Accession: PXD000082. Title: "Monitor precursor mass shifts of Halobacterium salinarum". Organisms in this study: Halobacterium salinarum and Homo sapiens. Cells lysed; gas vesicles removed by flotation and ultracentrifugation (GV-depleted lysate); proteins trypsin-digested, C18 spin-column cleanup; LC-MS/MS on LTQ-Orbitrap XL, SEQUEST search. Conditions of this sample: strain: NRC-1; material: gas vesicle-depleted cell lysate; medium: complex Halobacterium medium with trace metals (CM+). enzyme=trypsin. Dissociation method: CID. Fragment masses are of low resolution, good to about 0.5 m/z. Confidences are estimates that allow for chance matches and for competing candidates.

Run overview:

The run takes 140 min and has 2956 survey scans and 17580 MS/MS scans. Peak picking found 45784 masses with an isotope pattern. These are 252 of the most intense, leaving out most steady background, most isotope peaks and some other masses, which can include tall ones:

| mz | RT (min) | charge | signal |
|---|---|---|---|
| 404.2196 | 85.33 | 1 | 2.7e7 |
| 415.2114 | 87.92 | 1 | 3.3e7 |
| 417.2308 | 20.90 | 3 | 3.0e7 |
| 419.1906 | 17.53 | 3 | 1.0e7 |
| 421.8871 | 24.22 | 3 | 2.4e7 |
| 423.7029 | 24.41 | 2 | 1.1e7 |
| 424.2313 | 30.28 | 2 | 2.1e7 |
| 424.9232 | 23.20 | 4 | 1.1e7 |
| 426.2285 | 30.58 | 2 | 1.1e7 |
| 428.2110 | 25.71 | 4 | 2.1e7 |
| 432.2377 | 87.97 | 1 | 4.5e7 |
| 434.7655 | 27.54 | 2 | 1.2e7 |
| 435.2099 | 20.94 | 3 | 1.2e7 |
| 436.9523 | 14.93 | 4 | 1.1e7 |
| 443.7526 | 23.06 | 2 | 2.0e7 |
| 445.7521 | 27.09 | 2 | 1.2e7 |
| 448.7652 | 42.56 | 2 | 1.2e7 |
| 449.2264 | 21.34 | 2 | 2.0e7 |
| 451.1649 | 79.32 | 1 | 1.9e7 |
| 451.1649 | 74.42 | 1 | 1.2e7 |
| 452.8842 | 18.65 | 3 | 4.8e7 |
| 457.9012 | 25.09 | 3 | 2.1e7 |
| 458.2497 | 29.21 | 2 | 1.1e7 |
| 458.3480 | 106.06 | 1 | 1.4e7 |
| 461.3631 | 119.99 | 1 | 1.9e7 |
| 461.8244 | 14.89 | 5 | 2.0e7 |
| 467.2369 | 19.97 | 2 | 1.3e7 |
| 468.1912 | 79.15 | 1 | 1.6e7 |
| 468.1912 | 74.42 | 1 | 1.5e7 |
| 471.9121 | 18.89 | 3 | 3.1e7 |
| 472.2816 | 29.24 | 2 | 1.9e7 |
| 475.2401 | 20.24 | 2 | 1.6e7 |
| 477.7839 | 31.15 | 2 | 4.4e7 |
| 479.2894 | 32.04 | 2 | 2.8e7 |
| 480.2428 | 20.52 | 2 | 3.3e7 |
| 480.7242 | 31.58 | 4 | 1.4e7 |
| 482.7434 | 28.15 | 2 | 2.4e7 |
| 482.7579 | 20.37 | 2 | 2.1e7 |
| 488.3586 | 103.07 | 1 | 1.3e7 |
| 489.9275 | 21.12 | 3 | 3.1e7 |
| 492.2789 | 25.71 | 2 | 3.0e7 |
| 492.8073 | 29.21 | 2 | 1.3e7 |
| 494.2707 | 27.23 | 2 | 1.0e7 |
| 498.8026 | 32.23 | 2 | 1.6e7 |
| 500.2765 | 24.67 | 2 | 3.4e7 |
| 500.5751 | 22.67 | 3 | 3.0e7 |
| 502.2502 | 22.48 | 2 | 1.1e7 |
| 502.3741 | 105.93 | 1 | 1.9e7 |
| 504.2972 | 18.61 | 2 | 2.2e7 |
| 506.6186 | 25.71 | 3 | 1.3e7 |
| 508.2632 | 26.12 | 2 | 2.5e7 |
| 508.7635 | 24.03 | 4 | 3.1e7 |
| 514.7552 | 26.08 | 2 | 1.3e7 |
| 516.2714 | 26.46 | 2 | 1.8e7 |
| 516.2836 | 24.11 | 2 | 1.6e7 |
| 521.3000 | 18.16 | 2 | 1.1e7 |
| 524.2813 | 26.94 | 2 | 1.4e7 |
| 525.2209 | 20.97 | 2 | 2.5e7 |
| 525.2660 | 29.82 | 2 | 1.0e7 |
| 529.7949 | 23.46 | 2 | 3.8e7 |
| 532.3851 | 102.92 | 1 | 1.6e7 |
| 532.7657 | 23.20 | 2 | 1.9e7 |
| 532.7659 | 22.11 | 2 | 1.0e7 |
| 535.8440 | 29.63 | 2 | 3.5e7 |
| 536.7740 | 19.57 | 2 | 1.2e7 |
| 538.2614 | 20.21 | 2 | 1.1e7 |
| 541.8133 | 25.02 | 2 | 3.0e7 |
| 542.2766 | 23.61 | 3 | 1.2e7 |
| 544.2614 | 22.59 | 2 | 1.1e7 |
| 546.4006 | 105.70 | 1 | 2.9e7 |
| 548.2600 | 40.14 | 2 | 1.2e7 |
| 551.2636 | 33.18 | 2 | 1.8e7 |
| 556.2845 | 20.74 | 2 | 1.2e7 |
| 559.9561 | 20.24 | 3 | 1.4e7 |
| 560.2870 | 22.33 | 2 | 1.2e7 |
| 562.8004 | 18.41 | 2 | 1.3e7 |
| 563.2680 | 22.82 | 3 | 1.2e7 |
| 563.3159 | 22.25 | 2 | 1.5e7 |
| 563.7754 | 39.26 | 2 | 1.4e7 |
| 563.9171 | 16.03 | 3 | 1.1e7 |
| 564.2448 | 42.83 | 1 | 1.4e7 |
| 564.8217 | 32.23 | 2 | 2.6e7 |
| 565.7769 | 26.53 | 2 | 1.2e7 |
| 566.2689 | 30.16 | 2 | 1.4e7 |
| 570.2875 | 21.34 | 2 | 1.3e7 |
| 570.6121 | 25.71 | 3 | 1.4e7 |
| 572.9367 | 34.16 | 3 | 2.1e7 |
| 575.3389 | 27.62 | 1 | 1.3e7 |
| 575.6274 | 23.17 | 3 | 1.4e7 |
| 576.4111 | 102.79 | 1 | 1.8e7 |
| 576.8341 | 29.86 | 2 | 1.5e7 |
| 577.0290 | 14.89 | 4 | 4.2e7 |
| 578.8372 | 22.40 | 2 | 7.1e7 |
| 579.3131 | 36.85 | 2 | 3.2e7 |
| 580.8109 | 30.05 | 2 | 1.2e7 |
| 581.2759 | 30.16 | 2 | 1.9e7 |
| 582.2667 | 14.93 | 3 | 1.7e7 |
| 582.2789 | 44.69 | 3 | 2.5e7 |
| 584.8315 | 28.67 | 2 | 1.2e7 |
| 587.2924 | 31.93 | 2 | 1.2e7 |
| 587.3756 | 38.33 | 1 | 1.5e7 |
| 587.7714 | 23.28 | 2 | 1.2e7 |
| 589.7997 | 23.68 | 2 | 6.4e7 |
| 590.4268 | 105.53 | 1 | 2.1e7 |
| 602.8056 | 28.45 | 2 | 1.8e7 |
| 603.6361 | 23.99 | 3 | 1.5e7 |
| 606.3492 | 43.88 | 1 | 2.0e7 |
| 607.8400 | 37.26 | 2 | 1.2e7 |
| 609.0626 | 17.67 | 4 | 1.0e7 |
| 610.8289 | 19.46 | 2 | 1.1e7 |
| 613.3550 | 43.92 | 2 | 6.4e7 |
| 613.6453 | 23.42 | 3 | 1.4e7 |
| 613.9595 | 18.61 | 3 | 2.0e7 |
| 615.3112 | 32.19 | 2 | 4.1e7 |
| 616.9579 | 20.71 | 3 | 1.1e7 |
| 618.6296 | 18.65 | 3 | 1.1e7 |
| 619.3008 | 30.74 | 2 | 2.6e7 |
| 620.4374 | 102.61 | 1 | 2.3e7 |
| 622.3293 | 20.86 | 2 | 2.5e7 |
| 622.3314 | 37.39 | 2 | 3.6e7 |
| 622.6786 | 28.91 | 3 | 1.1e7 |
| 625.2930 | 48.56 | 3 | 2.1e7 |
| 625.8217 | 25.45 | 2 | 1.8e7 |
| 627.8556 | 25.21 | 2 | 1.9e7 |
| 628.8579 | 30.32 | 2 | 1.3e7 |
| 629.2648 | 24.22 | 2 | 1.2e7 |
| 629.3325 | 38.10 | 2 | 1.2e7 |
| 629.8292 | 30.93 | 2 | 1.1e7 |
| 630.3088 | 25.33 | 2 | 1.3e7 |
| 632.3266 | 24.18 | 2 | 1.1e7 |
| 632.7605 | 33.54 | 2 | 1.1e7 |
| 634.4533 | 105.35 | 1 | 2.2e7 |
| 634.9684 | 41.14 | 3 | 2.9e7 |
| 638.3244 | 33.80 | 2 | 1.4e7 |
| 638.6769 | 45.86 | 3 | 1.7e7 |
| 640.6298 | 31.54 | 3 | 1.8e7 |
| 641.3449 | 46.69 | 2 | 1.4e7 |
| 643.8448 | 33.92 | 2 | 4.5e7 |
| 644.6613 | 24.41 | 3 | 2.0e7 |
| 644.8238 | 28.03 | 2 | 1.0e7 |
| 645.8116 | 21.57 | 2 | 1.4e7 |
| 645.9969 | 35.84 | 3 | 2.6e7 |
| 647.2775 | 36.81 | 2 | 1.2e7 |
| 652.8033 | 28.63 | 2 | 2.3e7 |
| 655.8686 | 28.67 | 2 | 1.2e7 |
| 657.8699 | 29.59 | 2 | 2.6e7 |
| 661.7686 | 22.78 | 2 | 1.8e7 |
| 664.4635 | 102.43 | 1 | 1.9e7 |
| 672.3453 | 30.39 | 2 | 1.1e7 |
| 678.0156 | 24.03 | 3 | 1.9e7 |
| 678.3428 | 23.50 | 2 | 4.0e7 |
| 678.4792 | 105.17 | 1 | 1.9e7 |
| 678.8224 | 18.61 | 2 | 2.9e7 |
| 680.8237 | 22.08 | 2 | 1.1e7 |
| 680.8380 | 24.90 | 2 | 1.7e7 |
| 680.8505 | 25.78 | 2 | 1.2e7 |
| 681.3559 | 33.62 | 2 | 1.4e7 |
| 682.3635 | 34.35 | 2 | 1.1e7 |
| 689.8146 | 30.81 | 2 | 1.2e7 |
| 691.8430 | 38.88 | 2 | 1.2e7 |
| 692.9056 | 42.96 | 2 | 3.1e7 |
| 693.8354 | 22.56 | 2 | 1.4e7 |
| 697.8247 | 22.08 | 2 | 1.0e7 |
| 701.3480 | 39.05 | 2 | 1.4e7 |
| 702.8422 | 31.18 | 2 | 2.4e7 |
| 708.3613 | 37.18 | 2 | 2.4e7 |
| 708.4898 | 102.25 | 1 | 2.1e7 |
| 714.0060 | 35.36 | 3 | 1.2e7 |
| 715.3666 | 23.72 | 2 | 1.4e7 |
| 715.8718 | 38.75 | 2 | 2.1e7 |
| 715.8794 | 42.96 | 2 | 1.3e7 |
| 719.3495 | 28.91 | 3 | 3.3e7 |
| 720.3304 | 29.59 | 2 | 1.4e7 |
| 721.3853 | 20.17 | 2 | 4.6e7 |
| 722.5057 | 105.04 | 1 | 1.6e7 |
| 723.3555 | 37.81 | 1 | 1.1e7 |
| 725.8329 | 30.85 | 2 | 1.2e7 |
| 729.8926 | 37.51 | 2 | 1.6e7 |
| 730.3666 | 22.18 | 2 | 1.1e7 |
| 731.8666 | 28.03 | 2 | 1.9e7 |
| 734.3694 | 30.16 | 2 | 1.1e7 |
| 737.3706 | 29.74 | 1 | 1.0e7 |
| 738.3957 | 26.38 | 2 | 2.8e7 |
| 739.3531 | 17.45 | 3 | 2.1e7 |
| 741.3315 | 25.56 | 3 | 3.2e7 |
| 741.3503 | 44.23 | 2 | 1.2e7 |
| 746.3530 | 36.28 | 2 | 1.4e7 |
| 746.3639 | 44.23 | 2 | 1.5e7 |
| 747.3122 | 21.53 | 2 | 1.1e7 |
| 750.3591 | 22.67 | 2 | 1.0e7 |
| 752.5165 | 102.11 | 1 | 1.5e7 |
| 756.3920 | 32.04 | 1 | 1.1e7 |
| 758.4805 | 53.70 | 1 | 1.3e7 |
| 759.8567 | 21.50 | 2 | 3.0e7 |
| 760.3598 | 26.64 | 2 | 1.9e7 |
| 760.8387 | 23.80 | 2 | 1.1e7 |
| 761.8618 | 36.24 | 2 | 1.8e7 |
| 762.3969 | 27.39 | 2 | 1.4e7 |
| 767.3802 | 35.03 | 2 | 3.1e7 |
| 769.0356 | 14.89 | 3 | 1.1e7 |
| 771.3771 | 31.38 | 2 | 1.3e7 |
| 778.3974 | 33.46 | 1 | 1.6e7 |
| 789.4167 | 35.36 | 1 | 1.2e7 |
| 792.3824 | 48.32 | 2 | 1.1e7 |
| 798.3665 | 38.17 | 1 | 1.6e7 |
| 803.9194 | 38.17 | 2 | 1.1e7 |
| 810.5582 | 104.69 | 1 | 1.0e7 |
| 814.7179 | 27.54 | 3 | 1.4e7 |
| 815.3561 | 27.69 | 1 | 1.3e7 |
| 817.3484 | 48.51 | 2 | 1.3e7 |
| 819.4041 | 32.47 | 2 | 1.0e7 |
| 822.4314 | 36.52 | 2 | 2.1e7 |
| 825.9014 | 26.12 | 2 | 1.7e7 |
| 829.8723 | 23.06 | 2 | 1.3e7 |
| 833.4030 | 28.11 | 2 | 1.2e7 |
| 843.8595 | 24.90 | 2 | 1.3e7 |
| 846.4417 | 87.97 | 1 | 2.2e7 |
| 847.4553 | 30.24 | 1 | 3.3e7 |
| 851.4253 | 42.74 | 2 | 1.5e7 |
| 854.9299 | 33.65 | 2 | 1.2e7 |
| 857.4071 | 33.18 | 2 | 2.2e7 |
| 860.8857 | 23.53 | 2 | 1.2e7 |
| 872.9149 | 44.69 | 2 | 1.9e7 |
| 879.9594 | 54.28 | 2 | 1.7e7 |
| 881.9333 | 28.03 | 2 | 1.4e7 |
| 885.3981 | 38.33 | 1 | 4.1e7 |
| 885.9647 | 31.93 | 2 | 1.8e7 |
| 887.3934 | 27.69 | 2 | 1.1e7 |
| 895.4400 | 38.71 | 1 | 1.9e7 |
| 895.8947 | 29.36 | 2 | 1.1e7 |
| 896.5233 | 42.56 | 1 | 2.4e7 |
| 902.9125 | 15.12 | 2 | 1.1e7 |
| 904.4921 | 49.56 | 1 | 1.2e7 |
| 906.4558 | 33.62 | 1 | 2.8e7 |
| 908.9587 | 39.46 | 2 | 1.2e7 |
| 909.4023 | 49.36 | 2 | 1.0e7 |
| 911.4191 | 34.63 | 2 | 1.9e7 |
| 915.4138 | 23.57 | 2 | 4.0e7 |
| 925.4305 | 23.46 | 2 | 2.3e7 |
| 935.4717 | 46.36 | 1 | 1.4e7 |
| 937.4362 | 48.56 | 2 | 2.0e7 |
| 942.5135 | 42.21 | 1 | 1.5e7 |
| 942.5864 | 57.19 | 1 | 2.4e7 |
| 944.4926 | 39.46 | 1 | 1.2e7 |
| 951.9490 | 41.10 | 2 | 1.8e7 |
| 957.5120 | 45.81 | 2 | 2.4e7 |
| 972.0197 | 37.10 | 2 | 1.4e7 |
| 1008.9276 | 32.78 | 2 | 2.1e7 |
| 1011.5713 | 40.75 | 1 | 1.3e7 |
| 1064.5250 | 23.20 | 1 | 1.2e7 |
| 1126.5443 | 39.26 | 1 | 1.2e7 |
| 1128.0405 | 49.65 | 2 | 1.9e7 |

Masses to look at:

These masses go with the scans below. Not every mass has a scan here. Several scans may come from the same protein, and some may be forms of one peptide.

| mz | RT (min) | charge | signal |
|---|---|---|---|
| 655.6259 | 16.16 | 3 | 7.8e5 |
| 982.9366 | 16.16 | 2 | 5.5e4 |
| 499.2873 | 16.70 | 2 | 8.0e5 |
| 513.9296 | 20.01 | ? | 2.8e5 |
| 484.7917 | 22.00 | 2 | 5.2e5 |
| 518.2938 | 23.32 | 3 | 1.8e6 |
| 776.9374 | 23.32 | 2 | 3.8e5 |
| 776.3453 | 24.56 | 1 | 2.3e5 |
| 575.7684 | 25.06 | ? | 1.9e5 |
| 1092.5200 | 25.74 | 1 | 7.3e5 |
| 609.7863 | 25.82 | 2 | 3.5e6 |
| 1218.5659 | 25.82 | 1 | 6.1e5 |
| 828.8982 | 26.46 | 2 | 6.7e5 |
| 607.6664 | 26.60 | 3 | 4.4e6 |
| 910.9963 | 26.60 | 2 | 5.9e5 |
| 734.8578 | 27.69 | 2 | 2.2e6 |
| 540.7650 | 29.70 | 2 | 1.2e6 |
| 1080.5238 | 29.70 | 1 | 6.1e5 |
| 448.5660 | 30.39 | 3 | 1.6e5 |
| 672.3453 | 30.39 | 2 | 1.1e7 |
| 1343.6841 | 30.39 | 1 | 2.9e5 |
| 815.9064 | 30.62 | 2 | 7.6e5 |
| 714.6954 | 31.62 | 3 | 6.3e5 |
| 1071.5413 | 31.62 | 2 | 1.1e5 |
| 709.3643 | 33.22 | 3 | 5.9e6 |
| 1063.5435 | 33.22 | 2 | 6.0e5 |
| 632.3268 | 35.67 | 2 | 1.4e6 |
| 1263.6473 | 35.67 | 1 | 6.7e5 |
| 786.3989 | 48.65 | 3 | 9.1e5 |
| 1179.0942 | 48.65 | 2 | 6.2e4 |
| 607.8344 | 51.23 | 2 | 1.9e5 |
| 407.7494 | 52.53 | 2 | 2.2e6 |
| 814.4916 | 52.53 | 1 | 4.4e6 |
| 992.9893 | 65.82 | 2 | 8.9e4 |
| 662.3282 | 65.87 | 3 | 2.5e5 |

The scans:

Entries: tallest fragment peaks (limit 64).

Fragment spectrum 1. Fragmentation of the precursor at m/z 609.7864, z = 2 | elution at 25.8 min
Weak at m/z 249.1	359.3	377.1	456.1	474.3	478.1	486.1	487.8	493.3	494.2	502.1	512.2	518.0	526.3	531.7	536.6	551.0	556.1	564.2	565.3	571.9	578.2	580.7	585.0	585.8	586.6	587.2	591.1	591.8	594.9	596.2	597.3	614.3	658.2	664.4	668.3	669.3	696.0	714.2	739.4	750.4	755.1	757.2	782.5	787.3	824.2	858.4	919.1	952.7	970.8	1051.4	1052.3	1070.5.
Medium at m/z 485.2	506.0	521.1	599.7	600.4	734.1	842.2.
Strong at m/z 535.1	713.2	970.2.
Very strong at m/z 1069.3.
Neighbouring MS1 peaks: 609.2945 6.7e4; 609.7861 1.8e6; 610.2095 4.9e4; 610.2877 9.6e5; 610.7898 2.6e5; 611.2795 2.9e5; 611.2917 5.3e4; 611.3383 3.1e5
Interpretation: EVAGQEVEQVM (prob. 0.99)
Source protein: Aconitase (can, Q9HMF1)
Peak annotations:
b(10): 1069.3
b(9): 970.2
b(7): 713.2
b(8): 842.2
parent-H2O++: 600.4
y(6): 734.1
y(4): 506.0
b(5): 485.2
y(8): 919.1
b(10)-H2O: 1051.4
y(3): 377.1
b(6): 614.3
y(2): 249.1
b(7)-NH3: 696.0
b(5) isotope: 486.1
b(10) isotope: 1070.5
b(7) isotope: 714.2

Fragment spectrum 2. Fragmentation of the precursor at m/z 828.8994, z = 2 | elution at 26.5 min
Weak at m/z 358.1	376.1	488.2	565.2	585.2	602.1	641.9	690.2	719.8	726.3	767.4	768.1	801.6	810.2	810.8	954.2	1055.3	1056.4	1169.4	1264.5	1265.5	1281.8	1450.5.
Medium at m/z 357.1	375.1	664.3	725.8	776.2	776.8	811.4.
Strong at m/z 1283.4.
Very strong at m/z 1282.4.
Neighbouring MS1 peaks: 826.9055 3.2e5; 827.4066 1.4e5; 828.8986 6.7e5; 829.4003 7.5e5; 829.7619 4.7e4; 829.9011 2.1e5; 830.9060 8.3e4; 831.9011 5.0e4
Interpretation: MQDNITTDHIIPATS (prob. 0.99)
Source protein: Aconitase (can, Q9HMF1)
Peak annotations:
y(12) or b(11): 1282.4
y(4) or b(3): 375.1
b(14)++: 776.8
b(13)++: 725.8
b(3)-H2O or y(4)-H2O: 357.1
y(10): 1055.3
b(14)-H2O++: 767.4
b(10): 1169.4
y(5): 488.2

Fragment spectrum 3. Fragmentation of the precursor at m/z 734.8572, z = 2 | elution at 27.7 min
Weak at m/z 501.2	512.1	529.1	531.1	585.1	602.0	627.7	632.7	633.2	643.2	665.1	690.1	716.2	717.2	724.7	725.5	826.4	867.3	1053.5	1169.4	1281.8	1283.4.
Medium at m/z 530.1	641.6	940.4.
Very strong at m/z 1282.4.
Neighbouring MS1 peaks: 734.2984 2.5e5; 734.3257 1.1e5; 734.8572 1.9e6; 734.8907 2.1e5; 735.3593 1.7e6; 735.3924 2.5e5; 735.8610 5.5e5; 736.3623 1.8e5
Interpretation: MQDNITTDHIIPA (prob. 0.95)
Source protein: Aconitase (can, Q9HMF1)
Peak annotations:
b(11): 1282.4
b(11)++: 641.6
parent-H2O++: 725.5
y(8): 867.3
b(5)-NH3: 585.1
b(10): 1169.4
b(11) isotope: 1283.4

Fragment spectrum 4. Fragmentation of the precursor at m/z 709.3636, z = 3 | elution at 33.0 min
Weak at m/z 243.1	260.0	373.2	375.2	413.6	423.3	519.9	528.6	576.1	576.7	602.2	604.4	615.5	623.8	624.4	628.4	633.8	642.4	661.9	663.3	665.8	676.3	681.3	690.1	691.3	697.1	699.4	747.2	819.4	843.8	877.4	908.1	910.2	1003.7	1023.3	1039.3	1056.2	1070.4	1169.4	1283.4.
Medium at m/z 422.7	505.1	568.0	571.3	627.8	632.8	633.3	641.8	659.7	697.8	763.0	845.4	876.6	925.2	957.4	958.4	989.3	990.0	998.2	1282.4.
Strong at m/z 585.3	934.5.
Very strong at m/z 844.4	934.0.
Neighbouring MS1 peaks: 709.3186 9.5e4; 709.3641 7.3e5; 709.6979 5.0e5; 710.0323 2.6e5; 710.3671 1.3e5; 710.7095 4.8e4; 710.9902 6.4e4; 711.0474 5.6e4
Compared with scan 3, this peptide measures about 657.37 Da heavier. Shared peaks include that scan's b(10), b(11) and b(11)++.
Interpretation: MQDNITTDHIIPATSDILK (prob. 0.99)
Source protein: Aconitase (can, Q9HMF1)
Peak annotations:
y(17)++ or b(17)++: 934.0
y(8): 844.4
b(10)++: 585.3
y(14)++: 763.0
b(11)++: 641.8
y(8) isotope: 845.4
y(18)++: 998.2
y(16)++: 876.6
y(9): 957.4
y(18)-H2O++ or y(18)-NH3++: 989.3
y(8)++: 422.7
b(11)-NH3++ or b(11)-H2O++: 633.3
b(11): 1282.4
y(9) isotope: 958.4
b(9)++: 528.6
b(11) isotope: 1283.4
y(6): 676.3
y(15)++: 819.4
y(11)++: 604.4
b(5): 602.2
b(10): 1169.4
b(9)-NH3: 1039.3
b(9): 1056.2
y(10): 1070.4
y(3): 373.2

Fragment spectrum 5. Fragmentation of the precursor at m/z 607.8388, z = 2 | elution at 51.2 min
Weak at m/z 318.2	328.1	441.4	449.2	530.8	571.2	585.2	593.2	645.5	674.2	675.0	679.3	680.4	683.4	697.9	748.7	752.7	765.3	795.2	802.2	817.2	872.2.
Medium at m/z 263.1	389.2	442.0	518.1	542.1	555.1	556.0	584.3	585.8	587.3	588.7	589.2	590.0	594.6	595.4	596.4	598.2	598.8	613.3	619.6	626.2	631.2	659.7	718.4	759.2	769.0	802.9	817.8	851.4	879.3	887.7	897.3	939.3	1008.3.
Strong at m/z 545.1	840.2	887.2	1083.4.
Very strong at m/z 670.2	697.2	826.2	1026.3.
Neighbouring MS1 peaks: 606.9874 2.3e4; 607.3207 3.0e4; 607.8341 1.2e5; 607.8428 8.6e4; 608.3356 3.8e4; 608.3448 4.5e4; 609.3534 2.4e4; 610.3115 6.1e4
Interpretation: TILQQLEAEGL (prob. 0.90)
Source protein: Small ribosomal subunit protein eS19 (rps19e, Q9HNP2)
Peak annotations:
b(7): 826.2
b(6): 697.2
b(9): 1026.3
b(10): 1083.4
y(8): 887.2
b(5): 584.3
y(5): 518.1
b(8): 897.3
y(6): 631.2
y(4): 389.2
y(7): 759.2
b(9)-H2O: 1008.3
y(6)-H2O: 613.3
b(8)-H2O: 879.3
b(3): 328.1
b(5) isotope: 585.2
b(6)-H2O: 679.3

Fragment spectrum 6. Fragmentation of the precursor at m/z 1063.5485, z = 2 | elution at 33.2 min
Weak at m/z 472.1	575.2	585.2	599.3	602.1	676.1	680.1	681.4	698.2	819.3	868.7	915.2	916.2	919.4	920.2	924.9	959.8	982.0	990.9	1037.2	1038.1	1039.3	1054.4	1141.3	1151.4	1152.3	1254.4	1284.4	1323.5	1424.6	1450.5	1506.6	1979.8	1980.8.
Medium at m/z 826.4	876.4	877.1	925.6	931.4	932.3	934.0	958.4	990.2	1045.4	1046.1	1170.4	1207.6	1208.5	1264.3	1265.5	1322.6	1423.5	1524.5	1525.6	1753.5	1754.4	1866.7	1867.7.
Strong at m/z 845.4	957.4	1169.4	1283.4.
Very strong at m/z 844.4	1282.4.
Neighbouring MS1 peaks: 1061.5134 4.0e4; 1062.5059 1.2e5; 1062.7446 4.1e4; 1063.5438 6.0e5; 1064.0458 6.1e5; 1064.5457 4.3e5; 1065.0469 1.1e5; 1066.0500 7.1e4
Same neutral mass as scan 4, in a different charge state and at about the same time. Recurring here: scan 4's b(5), b(10), b(11), y(6), y(8), y(9), y(15)++ and y(16)++.
Interpretation: MQDNITTDHIIPATSDILK (prob. 0.99)
Source protein: Aconitase (can, Q9HMF1)
Peak annotations:
y(8): 844.4
b(11): 1282.4
b(11) isotope: 1283.4
b(10): 1169.4
y(9): 957.4
y(8) isotope: 845.4
y(11): 1207.6
y(17)++ or b(17)++: 934.0
y(16)++: 876.4
b(10) isotope: 1170.4
y(9) isotope: 958.4
y(14): 1524.5
y(14) isotope: 1525.6
b(16): 1753.5
y(11) isotope: 1208.5
b(11)-H2O: 1264.3
y(12): 1322.6
b(16) isotope: 1754.4
b(17): 1866.7
y(13): 1423.5
b(17) isotope: 1867.7
y(8)-H2O: 826.4
b(5): 602.1
b(4)-NH3: 472.1
y(13) isotope: 1424.6
b(9)-NH3: 1039.3
y(15)++: 819.3
b(13): 1450.5
y(12) isotope: 1323.5
a(10): 1141.3
b(10)-H2O: 1151.4
y(6): 676.1
parent-H2O++: 1054.4
a(11): 1254.4
y(14)-H2O: 1506.6
y(5): 575.2
b(18) isotope: 1980.8
b(18): 1979.8

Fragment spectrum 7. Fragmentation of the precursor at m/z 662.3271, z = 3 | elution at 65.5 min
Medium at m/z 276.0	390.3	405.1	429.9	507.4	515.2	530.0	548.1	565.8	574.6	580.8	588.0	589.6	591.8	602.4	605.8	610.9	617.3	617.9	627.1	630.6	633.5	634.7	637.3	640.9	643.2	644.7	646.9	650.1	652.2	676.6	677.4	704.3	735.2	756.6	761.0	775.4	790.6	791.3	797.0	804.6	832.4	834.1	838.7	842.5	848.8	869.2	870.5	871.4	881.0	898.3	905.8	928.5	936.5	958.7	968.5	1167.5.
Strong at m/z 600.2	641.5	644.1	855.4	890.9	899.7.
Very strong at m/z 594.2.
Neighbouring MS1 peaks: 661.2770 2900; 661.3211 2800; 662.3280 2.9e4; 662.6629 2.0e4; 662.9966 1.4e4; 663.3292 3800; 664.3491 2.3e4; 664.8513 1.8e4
Interpretation: DAPVDELIDELAADLETR (prob. 0.90)
Source protein: Small ribosomal subunit protein eS19 (rps19e, Q9HNP2)
Peak annotations:
y(16)-H2O++: 890.9
b(12)++: 641.5
y(16)++: 899.7
b(16)++: 855.4
y(2): 276.0
b(13)++: 676.6
y(6): 704.3
y(5): 633.5
y(3): 405.1
y(8)-NH3: 871.4
y(8)-H2O: 870.5
y(15)-H2O++: 842.5
b(6): 627.1
y(7): 775.4
b(11)++: 605.8
b(9): 968.5

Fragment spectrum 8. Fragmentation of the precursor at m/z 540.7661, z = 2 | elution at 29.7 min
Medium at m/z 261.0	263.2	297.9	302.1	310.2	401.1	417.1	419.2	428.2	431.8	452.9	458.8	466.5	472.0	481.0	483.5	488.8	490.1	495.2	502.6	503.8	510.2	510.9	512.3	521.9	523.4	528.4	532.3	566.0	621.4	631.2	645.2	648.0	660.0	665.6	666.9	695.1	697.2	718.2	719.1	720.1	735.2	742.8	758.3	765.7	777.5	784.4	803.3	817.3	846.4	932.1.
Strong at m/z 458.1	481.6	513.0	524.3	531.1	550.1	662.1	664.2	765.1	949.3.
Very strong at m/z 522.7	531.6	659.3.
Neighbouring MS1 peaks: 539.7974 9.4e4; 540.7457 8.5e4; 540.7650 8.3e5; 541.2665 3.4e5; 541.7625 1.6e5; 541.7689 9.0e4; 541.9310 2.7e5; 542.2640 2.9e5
Interpretation: TTITNMGTEL (prob. 0.99)
Source protein: Aconitase (can, Q9HMF1)
Peak annotations:
parent-H2O++: 531.6
b(5): 531.1
y(6): 664.2
b(6): 662.1
b(9): 949.3
y(7): 765.1
y(5): 550.1
y(4): 419.2
b(4): 417.1
b(6)-NH3: 645.2
b(8)-NH3: 803.3
y(2): 261.0

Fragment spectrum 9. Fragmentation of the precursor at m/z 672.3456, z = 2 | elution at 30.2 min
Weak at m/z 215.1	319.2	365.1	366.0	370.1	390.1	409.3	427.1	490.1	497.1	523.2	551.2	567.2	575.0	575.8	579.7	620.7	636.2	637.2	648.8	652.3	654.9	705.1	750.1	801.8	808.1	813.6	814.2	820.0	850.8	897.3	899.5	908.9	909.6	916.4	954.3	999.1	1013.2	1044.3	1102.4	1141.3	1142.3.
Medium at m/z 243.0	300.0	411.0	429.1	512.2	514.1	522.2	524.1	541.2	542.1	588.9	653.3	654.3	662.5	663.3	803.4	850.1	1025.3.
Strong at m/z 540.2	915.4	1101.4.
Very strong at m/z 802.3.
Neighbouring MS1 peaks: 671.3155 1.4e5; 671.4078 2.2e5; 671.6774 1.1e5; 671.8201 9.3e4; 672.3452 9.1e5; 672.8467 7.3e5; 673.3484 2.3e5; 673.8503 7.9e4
Interpretation: LEGELPEWATAK (prob. 0.99)
Source protein: Aconitase (can, Q9HMF1)
Peak annotations:
y(7): 802.3
y(10): 1101.4
y(8): 915.4
b(5): 542.1
b(4)-H2O: 411.0
b(5)-H2O: 524.1
b(2): 243.0
a(5): 514.1
y(7) isotope: 803.4
b(4): 429.1
b(3): 300.0
b(9): 1025.3
y(10) isotope: 1102.4
y(10)++: 551.2
y(4): 390.1
b(8): 954.3
y(8)-H2O: 897.3
y(8) isotope: 916.4
y(3): 319.2
b(7)-H2O: 750.1

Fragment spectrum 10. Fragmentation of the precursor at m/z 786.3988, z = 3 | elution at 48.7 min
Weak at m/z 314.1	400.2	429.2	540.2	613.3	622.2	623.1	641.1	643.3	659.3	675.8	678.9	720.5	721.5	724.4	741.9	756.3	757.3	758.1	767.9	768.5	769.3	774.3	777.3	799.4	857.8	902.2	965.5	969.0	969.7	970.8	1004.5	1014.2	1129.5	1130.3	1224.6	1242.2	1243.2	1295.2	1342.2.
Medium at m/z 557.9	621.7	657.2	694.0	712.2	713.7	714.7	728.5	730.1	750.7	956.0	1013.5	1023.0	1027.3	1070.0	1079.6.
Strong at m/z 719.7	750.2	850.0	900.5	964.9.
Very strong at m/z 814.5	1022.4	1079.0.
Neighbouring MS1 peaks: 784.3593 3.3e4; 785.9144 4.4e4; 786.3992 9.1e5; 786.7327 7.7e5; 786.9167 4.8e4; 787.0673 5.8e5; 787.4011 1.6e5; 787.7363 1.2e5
Interpretation: SLLDETAGDVIESLDRPELER (prob. 0.99)
Source protein: Small ribosomal subunit protein eS19 (rps19e, Q9HNP2)
Peak annotations:
y(19)++: 1079.0
y(18)++: 1022.4
y(14)++: 814.5
y(16)++: 900.5
y(15)++: 850.0
y(17)++: 964.9
y(19)+++: 719.7
y(18)-H2O++: 1013.5
y(19)-H2O++: 1070.0
y(8) or b(19)++: 1027.3
b(7): 730.1
y(12)++: 728.5
b(7)-H2O: 712.2
y(11)++: 678.9
y(5): 643.3
b(4): 429.2
b(3): 314.1
b(6)-H2O: 641.1

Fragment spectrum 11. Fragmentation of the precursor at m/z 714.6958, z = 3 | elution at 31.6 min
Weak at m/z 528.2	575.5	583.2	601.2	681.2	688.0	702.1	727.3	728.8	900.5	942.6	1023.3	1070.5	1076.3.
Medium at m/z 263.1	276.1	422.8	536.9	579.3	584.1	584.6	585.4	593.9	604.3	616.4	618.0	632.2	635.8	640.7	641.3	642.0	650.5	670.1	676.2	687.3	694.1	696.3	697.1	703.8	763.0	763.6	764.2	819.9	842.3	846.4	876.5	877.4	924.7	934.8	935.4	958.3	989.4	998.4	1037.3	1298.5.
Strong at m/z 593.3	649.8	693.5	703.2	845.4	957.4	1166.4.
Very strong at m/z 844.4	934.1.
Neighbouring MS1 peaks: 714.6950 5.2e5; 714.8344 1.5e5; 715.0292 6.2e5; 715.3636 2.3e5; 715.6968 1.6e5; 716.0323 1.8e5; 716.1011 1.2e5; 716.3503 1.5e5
Against scan 6, the neutral mass is about 15.98 Da heavier. Shared peaks include that scan's y(6), y(8) and y(9). Moved by the same mass: scan 6's b(5) to 618.0, b(11) to 1298.5.
Interpretation: M(ox)QDNITTDHIIPATSDILK (prob. 0.99)
Source protein: Aconitase (can, Q9HMF1)
Peak annotations:
y(8): 844.4
y(17)++: 934.1
y(13)-H2O++: 703.2
y(9): 957.4
y(8) isotope: 845.4
b(10)++: 593.3
b(11)++: 649.8
y(14)++: 763.0
b(9)++: 536.9
y(16)++ or b(16)-H2O++: 876.5
y(9) isotope: 958.3
b(5): 618.0
y(8)++: 422.8
b(11)-H2O++: 640.7
b(11): 1298.5
y(11)++: 604.3
y(6): 676.2
b(8): 935.4
b(2): 276.1
y(10): 1070.5
b(5)-NH3: 601.2
b(6)-NH3: 702.1

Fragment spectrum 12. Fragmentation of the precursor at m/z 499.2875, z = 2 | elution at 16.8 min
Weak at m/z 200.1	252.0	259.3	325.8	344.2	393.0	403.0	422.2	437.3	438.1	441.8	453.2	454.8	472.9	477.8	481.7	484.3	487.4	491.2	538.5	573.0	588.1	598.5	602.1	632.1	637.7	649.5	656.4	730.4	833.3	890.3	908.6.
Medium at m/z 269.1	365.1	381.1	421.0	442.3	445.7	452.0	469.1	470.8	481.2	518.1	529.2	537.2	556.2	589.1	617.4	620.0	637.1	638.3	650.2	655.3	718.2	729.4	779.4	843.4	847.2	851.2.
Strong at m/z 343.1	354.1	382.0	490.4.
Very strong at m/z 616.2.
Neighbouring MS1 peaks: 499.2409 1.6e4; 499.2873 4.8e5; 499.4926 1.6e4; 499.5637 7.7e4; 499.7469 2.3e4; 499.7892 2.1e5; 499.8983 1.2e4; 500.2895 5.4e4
Interpretation: GPNISSVPVK (prob. 0.99)
Source protein: Aconitase (can, Q9HMF1)
Peak annotations:
y(6): 616.2
parent-H2O++: 490.4
y(3): 343.1
b(4): 382.0
a(4): 354.1
b(7): 655.3
y(5): 529.2
b(4)-NH3: 365.1
y(7): 729.4
y(6) isotope: 617.4
y(8): 843.4
b(5): 469.1
y(4): 442.3
b(6): 556.2
b(3): 269.1
y(7) isotope: 730.4
b(9)-H2O: 833.3
b(3)-NH3: 252.0
b(7) isotope: 656.4

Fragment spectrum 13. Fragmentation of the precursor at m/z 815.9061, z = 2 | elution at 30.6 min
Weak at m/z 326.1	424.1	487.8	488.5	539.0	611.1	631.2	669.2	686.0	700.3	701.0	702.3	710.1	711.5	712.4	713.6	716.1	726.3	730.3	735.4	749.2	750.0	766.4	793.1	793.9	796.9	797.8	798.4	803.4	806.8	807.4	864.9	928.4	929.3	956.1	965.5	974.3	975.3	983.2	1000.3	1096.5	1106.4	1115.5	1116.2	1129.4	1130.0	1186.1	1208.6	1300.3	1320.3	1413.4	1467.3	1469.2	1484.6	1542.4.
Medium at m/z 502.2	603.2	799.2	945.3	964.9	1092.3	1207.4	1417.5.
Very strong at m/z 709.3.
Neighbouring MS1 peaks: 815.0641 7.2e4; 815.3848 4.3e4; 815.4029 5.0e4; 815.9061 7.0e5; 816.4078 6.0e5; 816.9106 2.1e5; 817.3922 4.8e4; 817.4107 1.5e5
Interpretation: VNPIDFENAEGNLAK (prob. 0.99)
Source protein: Adenylosuccinate lyase (purB, Q9HS42)
Peak annotations:
y(13)++: 709.3
y(11): 1207.4
y(10): 1092.3
y(13): 1417.5
y(9): 945.3
y(5): 502.2
y(13)-H2O++: 700.3
y(6): 631.2
b(10): 1129.4
y(7): 702.3
b(5): 539.0
b(14): 1484.6
y(14)++: 766.4
b(6)-NH3: 669.2
b(8): 929.3
y(11) isotope: 1208.6

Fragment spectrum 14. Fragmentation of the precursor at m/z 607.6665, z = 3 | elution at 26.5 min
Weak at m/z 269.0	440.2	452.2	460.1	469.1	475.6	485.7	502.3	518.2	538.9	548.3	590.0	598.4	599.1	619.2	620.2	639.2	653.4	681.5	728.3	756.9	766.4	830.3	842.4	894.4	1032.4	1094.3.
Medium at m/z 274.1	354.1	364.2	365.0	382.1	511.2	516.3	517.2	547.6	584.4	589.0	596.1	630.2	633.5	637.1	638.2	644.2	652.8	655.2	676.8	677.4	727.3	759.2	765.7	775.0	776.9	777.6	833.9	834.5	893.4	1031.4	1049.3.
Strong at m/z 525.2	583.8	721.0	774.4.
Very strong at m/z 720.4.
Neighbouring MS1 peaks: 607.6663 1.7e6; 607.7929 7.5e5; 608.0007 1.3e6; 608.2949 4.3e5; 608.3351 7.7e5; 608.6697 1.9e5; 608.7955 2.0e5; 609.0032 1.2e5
Against scan 12, this peptide measures about 823.42 Da heavier. Recurring here: that scan's b(3), b(4), b(5) and b(7).
Interpretation: GPNISSVPVKDPLGADVR (prob. 0.99)
Source protein: Aconitase (can, Q9HMF1)
Peak annotations:
y(14)++: 720.4
y(11)++: 583.8
b(16)++: 774.4
y(13)++: 676.8
y(2): 274.1
y(5): 517.2
y(15)++: 776.9
y(7): 727.3
b(12)++: 596.1
y(16)++: 833.9
y(12)++: 633.5
b(4): 382.1
a(4): 354.1
b(7): 655.2
b(13)++: 652.8
b(7)-NH3: 638.2
b(11)++: 547.6
y(6): 630.2
y(8): 842.4
y(9)++: 485.7
b(5): 469.1
y(7) isotope: 728.3
y(4): 460.1
b(14)++: 681.5
b(7)-NH3 isotope: 639.2
b(3): 269.0
y(5) isotope: 518.2

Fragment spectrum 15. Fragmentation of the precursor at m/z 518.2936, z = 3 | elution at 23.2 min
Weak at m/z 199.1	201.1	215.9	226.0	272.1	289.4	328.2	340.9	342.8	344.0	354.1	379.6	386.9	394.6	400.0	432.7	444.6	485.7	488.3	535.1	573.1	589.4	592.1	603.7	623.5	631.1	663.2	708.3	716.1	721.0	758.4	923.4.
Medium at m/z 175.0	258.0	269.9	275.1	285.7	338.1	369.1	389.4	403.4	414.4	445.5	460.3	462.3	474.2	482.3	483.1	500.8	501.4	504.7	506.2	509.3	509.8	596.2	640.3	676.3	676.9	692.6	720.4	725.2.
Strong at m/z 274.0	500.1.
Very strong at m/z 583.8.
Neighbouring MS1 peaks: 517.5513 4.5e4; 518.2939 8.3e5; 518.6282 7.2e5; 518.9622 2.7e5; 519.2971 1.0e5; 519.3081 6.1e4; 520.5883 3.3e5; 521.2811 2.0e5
Compared with scan 14, this peptide measures about 268.12 Da lighter. Recurring here: scan 14's y(2), y(4), y(11)++, y(13)++ and y(14)++. Moved by the same mass, divided by the ion's charge: that scan's b(5) to 201.1 (b(2) here), b(12)++ to 462.3 (b(9)++ here), b(16)++ to 640.3 (b(13)++ here).
Interpretation: ISSVPVKDPLGADVR (prob. 0.99)
Source protein: Aconitase (can, Q9HMF1)
Peak annotations:
y(11)++: 583.8
y(2): 274.0
y(13)++: 676.9
y(14)++: 720.4
b(10)-H2O++: 509.8
b(9)++: 462.3
y(3): 389.4
y(4): 460.3
b(13)++: 640.3
y(1): 175.0
b(2): 201.1

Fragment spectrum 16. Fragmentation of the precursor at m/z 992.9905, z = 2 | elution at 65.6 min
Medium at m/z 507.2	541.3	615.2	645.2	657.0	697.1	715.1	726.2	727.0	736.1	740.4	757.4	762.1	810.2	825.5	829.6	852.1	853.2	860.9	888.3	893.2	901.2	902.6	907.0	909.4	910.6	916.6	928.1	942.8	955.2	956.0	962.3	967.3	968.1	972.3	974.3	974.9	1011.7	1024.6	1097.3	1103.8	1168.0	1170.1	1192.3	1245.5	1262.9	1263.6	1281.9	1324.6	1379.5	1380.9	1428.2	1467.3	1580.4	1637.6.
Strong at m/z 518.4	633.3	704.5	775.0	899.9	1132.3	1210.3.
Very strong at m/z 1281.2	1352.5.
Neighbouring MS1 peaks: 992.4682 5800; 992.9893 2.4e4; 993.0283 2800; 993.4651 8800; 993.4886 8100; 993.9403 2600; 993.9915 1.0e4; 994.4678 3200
Same neutral mass as scan 7, at another charge and at about the same time. The peaks in common include that scan's b(9), y(5), y(6), y(7) and y(16)++.
Interpretation: DAPVDELIDELAADLETR (prob. 0.99)
Source protein: Small ribosomal subunit protein eS19 (rps19e, Q9HNP2)
Peak annotations:
b(12): 1281.2
b(13): 1352.5
y(10): 1132.3
y(5): 633.3
y(6): 704.5
y(7): 775.0
b(11): 1210.3
y(4): 518.4
y(16)++: 899.9
b(10): 1097.3
y(8): 888.3
b(12)-H2O: 1263.6
b(11)-H2O: 1192.3
y(5)-H2O: 615.2
b(9): 968.1
y(11): 1245.5
b(15): 1580.4
b(14): 1467.3

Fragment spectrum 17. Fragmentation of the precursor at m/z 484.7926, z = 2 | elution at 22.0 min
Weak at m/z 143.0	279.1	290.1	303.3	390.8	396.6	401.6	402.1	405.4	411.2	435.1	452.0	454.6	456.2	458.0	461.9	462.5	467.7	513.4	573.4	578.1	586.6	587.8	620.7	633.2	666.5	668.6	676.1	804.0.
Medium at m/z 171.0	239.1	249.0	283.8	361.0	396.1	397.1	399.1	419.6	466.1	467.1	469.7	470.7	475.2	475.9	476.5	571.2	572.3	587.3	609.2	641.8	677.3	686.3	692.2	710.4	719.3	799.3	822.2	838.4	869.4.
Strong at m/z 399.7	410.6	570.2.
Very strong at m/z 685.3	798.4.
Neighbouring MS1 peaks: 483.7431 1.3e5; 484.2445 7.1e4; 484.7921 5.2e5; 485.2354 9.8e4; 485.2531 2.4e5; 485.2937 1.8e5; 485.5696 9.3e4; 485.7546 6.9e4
Interpretation: VAIDGPIGVK (prob. 0.99)
Source protein: Small ribosomal subunit protein eS19 (rps19e, Q9HNP2)
Peak annotations:
y(8): 798.4
y(7): 685.3
y(6): 570.2
y(8)++: 399.7
b(4): 399.1
parent-H2O++: 475.9
b(2): 171.0
y(8) isotope: 799.3
y(7) isotope: 686.3
y(9): 869.4
b(5): 456.2
a(2): 143.0

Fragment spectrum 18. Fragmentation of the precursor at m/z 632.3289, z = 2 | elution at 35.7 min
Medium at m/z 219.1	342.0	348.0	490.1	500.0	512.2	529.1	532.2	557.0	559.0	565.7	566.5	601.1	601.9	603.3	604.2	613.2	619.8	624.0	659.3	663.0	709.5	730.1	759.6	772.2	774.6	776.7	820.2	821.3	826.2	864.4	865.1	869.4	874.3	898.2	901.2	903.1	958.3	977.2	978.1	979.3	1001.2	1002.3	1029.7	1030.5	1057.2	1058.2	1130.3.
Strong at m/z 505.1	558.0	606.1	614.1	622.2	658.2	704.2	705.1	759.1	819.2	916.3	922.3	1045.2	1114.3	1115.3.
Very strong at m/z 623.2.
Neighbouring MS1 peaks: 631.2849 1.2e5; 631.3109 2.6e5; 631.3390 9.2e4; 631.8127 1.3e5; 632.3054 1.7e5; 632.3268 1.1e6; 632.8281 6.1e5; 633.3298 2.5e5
Interpretation: VLEYTGPGVESL (prob. 0.95)
Source protein: Aconitase (can, Q9HMF1)
Peak annotations:
parent-H2O++: 623.2
y(8): 759.1
y(9): 922.3
b(9): 916.3
b(5): 606.1
y(7): 658.2
b(11)-H2O: 1114.3
b(4): 505.1
b(3): 342.0
y(6): 601.1
b(9)-H2O: 898.2
y(3): 348.0
y(7) isotope: 659.3
y(2): 219.1
b(6): 663.0

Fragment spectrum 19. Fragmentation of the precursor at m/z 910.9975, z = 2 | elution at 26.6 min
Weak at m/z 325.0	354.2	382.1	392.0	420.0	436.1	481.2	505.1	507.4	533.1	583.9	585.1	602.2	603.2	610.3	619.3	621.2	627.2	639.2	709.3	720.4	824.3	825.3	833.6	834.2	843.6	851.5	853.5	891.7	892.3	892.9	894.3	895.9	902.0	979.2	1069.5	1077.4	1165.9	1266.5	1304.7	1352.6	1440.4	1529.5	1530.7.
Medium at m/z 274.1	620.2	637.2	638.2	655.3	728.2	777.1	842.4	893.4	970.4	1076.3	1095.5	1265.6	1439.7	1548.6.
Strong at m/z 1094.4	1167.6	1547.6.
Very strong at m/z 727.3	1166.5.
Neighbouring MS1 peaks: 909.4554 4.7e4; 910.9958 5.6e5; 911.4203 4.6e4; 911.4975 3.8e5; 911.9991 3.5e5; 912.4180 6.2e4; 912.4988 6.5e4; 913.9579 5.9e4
The same neutral mass as scan 14, at another charge and at about the same time. Shared peaks include that scan's b(4), b(7), y(2), y(7), y(8), y(11)++, y(14)++ and y(15)++.
Interpretation: GPNISSVPVKDPLGADVR (prob. 0.99)
Source protein: Aconitase (can, Q9HMF1)
Peak annotations:
y(7): 727.3
y(11): 1166.5
b(11): 1094.4
b(16): 1547.6
y(11) isotope: 1167.6
y(7) isotope: 728.2
b(16) isotope: 1548.6
b(11) isotope: 1095.5
y(2): 274.1
b(7): 655.3
b(11)-H2O: 1076.3
b(7)-H2O: 637.2
y(8): 842.4
y(14): 1439.7
y(12): 1265.6
y(9): 970.4
y(15)++: 777.1
y(14)++: 720.4
y(13): 1352.6
y(8)-NH3: 825.3
b(9)-NH3: 834.2
a(7): 627.2
b(4): 382.1
y(11)++: 583.9
b(13): 1304.7
y(12) isotope: 1266.5

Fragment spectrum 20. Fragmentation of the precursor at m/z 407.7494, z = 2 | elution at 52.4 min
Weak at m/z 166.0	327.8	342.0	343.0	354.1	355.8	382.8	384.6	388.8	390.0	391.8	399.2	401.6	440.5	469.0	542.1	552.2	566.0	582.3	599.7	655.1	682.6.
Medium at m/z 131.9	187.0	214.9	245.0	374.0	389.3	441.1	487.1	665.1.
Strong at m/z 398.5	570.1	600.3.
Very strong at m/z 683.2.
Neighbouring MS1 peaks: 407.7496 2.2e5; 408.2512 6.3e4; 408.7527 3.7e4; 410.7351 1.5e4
Interpretation: DVILELL (prob. 0.99)
Source protein: Aconitase (can, Q9HMF1)
Peak annotations:
b(6): 683.2
b(5): 570.1
y(5): 600.3
parent-H2O++: 398.5
b(2): 214.9
a(2): 187.0
y(1): 131.9
y(2): 245.0
b(4): 441.1
y(3): 374.0
b(6)-H2O: 665.1
y(4): 487.1
b(5)-H2O: 552.2
a(6): 655.1

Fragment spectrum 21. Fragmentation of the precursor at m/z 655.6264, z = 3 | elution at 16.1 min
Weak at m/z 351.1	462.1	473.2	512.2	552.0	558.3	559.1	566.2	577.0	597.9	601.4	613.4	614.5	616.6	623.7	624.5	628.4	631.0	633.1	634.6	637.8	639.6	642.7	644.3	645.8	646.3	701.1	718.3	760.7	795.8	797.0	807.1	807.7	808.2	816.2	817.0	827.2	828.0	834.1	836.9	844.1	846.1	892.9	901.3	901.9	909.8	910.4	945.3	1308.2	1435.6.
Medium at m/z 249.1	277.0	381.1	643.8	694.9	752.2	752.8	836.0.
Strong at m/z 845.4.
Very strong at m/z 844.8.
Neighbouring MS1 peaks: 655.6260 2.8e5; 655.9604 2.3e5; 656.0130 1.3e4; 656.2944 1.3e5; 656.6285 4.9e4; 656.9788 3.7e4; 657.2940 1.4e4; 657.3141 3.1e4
Interpretation: YLGQDAADGETGSSTMPHK (prob. 0.99)
Source protein: Adenylosuccinate lyase (purB, Q9HS42)
Peak annotations:
y(17)++: 844.8
y(17)-H2O++: 836.0
y(15)++: 752.2
a(2): 249.1
y(14)++: 694.9
b(2): 277.0
y(3): 381.1
y(8)-NH3: 827.2
y(12)++: 623.7
b(18)++: 909.8
y(18)+++: 601.4
y(11)++: 566.2
y(8)-NH3 isotope: 828.0

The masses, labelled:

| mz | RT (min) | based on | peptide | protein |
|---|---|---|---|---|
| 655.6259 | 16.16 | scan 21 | YLGQDAADGETGSSTMPHK | purB |
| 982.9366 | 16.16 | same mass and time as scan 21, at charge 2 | YLGQDAADGETGSSTMPHK | purB |
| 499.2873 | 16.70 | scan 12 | GPNISSVPVK | can |
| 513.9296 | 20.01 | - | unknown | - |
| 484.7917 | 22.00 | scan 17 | VAIDGPIGVK | rps19e |
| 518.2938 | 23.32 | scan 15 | ISSVPVKDPLGADVR | can |
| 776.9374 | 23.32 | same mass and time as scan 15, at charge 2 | ISSVPVKDPLGADVR | can |
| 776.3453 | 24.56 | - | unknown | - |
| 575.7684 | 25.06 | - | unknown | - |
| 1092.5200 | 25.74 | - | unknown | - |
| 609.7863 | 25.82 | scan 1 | EVAGQEVEQVM | can |
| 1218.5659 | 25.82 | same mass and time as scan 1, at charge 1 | EVAGQEVEQVM | can |
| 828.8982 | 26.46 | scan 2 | MQDNITTDHIIPATS | can |
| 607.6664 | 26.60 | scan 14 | GPNISSVPVKDPLGADVR | can |
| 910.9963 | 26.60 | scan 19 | GPNISSVPVKDPLGADVR | can |
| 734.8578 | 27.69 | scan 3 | MQDNITTDHIIPA | can |
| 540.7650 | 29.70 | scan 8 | TTITNMGTEL | can |
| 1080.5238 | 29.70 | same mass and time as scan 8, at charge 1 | TTITNMGTEL | can |
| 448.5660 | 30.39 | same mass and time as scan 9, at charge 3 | LEGELPEWATAK | can |
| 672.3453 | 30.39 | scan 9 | LEGELPEWATAK | can |
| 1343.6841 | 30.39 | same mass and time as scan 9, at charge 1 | LEGELPEWATAK | can |
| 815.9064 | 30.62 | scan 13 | VNPIDFENAEGNLAK | purB |
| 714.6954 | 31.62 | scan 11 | M(ox)QDNITTDHIIPATSDILK | can |
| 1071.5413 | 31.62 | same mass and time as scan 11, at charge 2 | M(ox)QDNITTDHIIPATSDILK | can |
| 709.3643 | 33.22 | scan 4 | MQDNITTDHIIPATSDILK | can |
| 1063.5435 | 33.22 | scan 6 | MQDNITTDHIIPATSDILK | can |
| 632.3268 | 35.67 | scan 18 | VLEYTGPGVESL | can |
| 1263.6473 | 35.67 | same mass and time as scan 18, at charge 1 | VLEYTGPGVESL | can |
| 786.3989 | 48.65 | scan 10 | SLLDETAGDVIESLDRPELER | rps19e |
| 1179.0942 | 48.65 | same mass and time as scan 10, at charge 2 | SLLDETAGDVIESLDRPELER | rps19e |
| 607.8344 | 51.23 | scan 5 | TILQQLEAEGL | rps19e |
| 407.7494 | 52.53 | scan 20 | DVILELL | can |
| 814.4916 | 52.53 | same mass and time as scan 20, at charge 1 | DVILELL | can |
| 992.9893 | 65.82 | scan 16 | DAPVDELIDELAADLETR | rps19e |
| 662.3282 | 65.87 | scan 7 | DAPVDELIDELAADLETR | rps19e |

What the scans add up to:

- Scans 1, 2, 3, 4, 6, 8, 9, 11, 12, 14, 15, 18, 19 and 20: 11 peptides of Aconitase (can, Q9HMF1). These scans cover residues 161-179, 191-202, 208-217, 283-293, 458-475 and 482-500 of its 661 residues.
- Scans 5, 7, 10, 16 and 17: 4 peptides of Small ribosomal subunit protein eS19 (rps19e, Q9HNP2). These scans cover residues 6-23, 60-69, 102-112 and 129-149 of its 151 residues.
- Scans 13 and 21: 2 peptides of Adenylosuccinate lyase (purB, Q9HS42). These scans cover residues 323-356 of its 495 residues.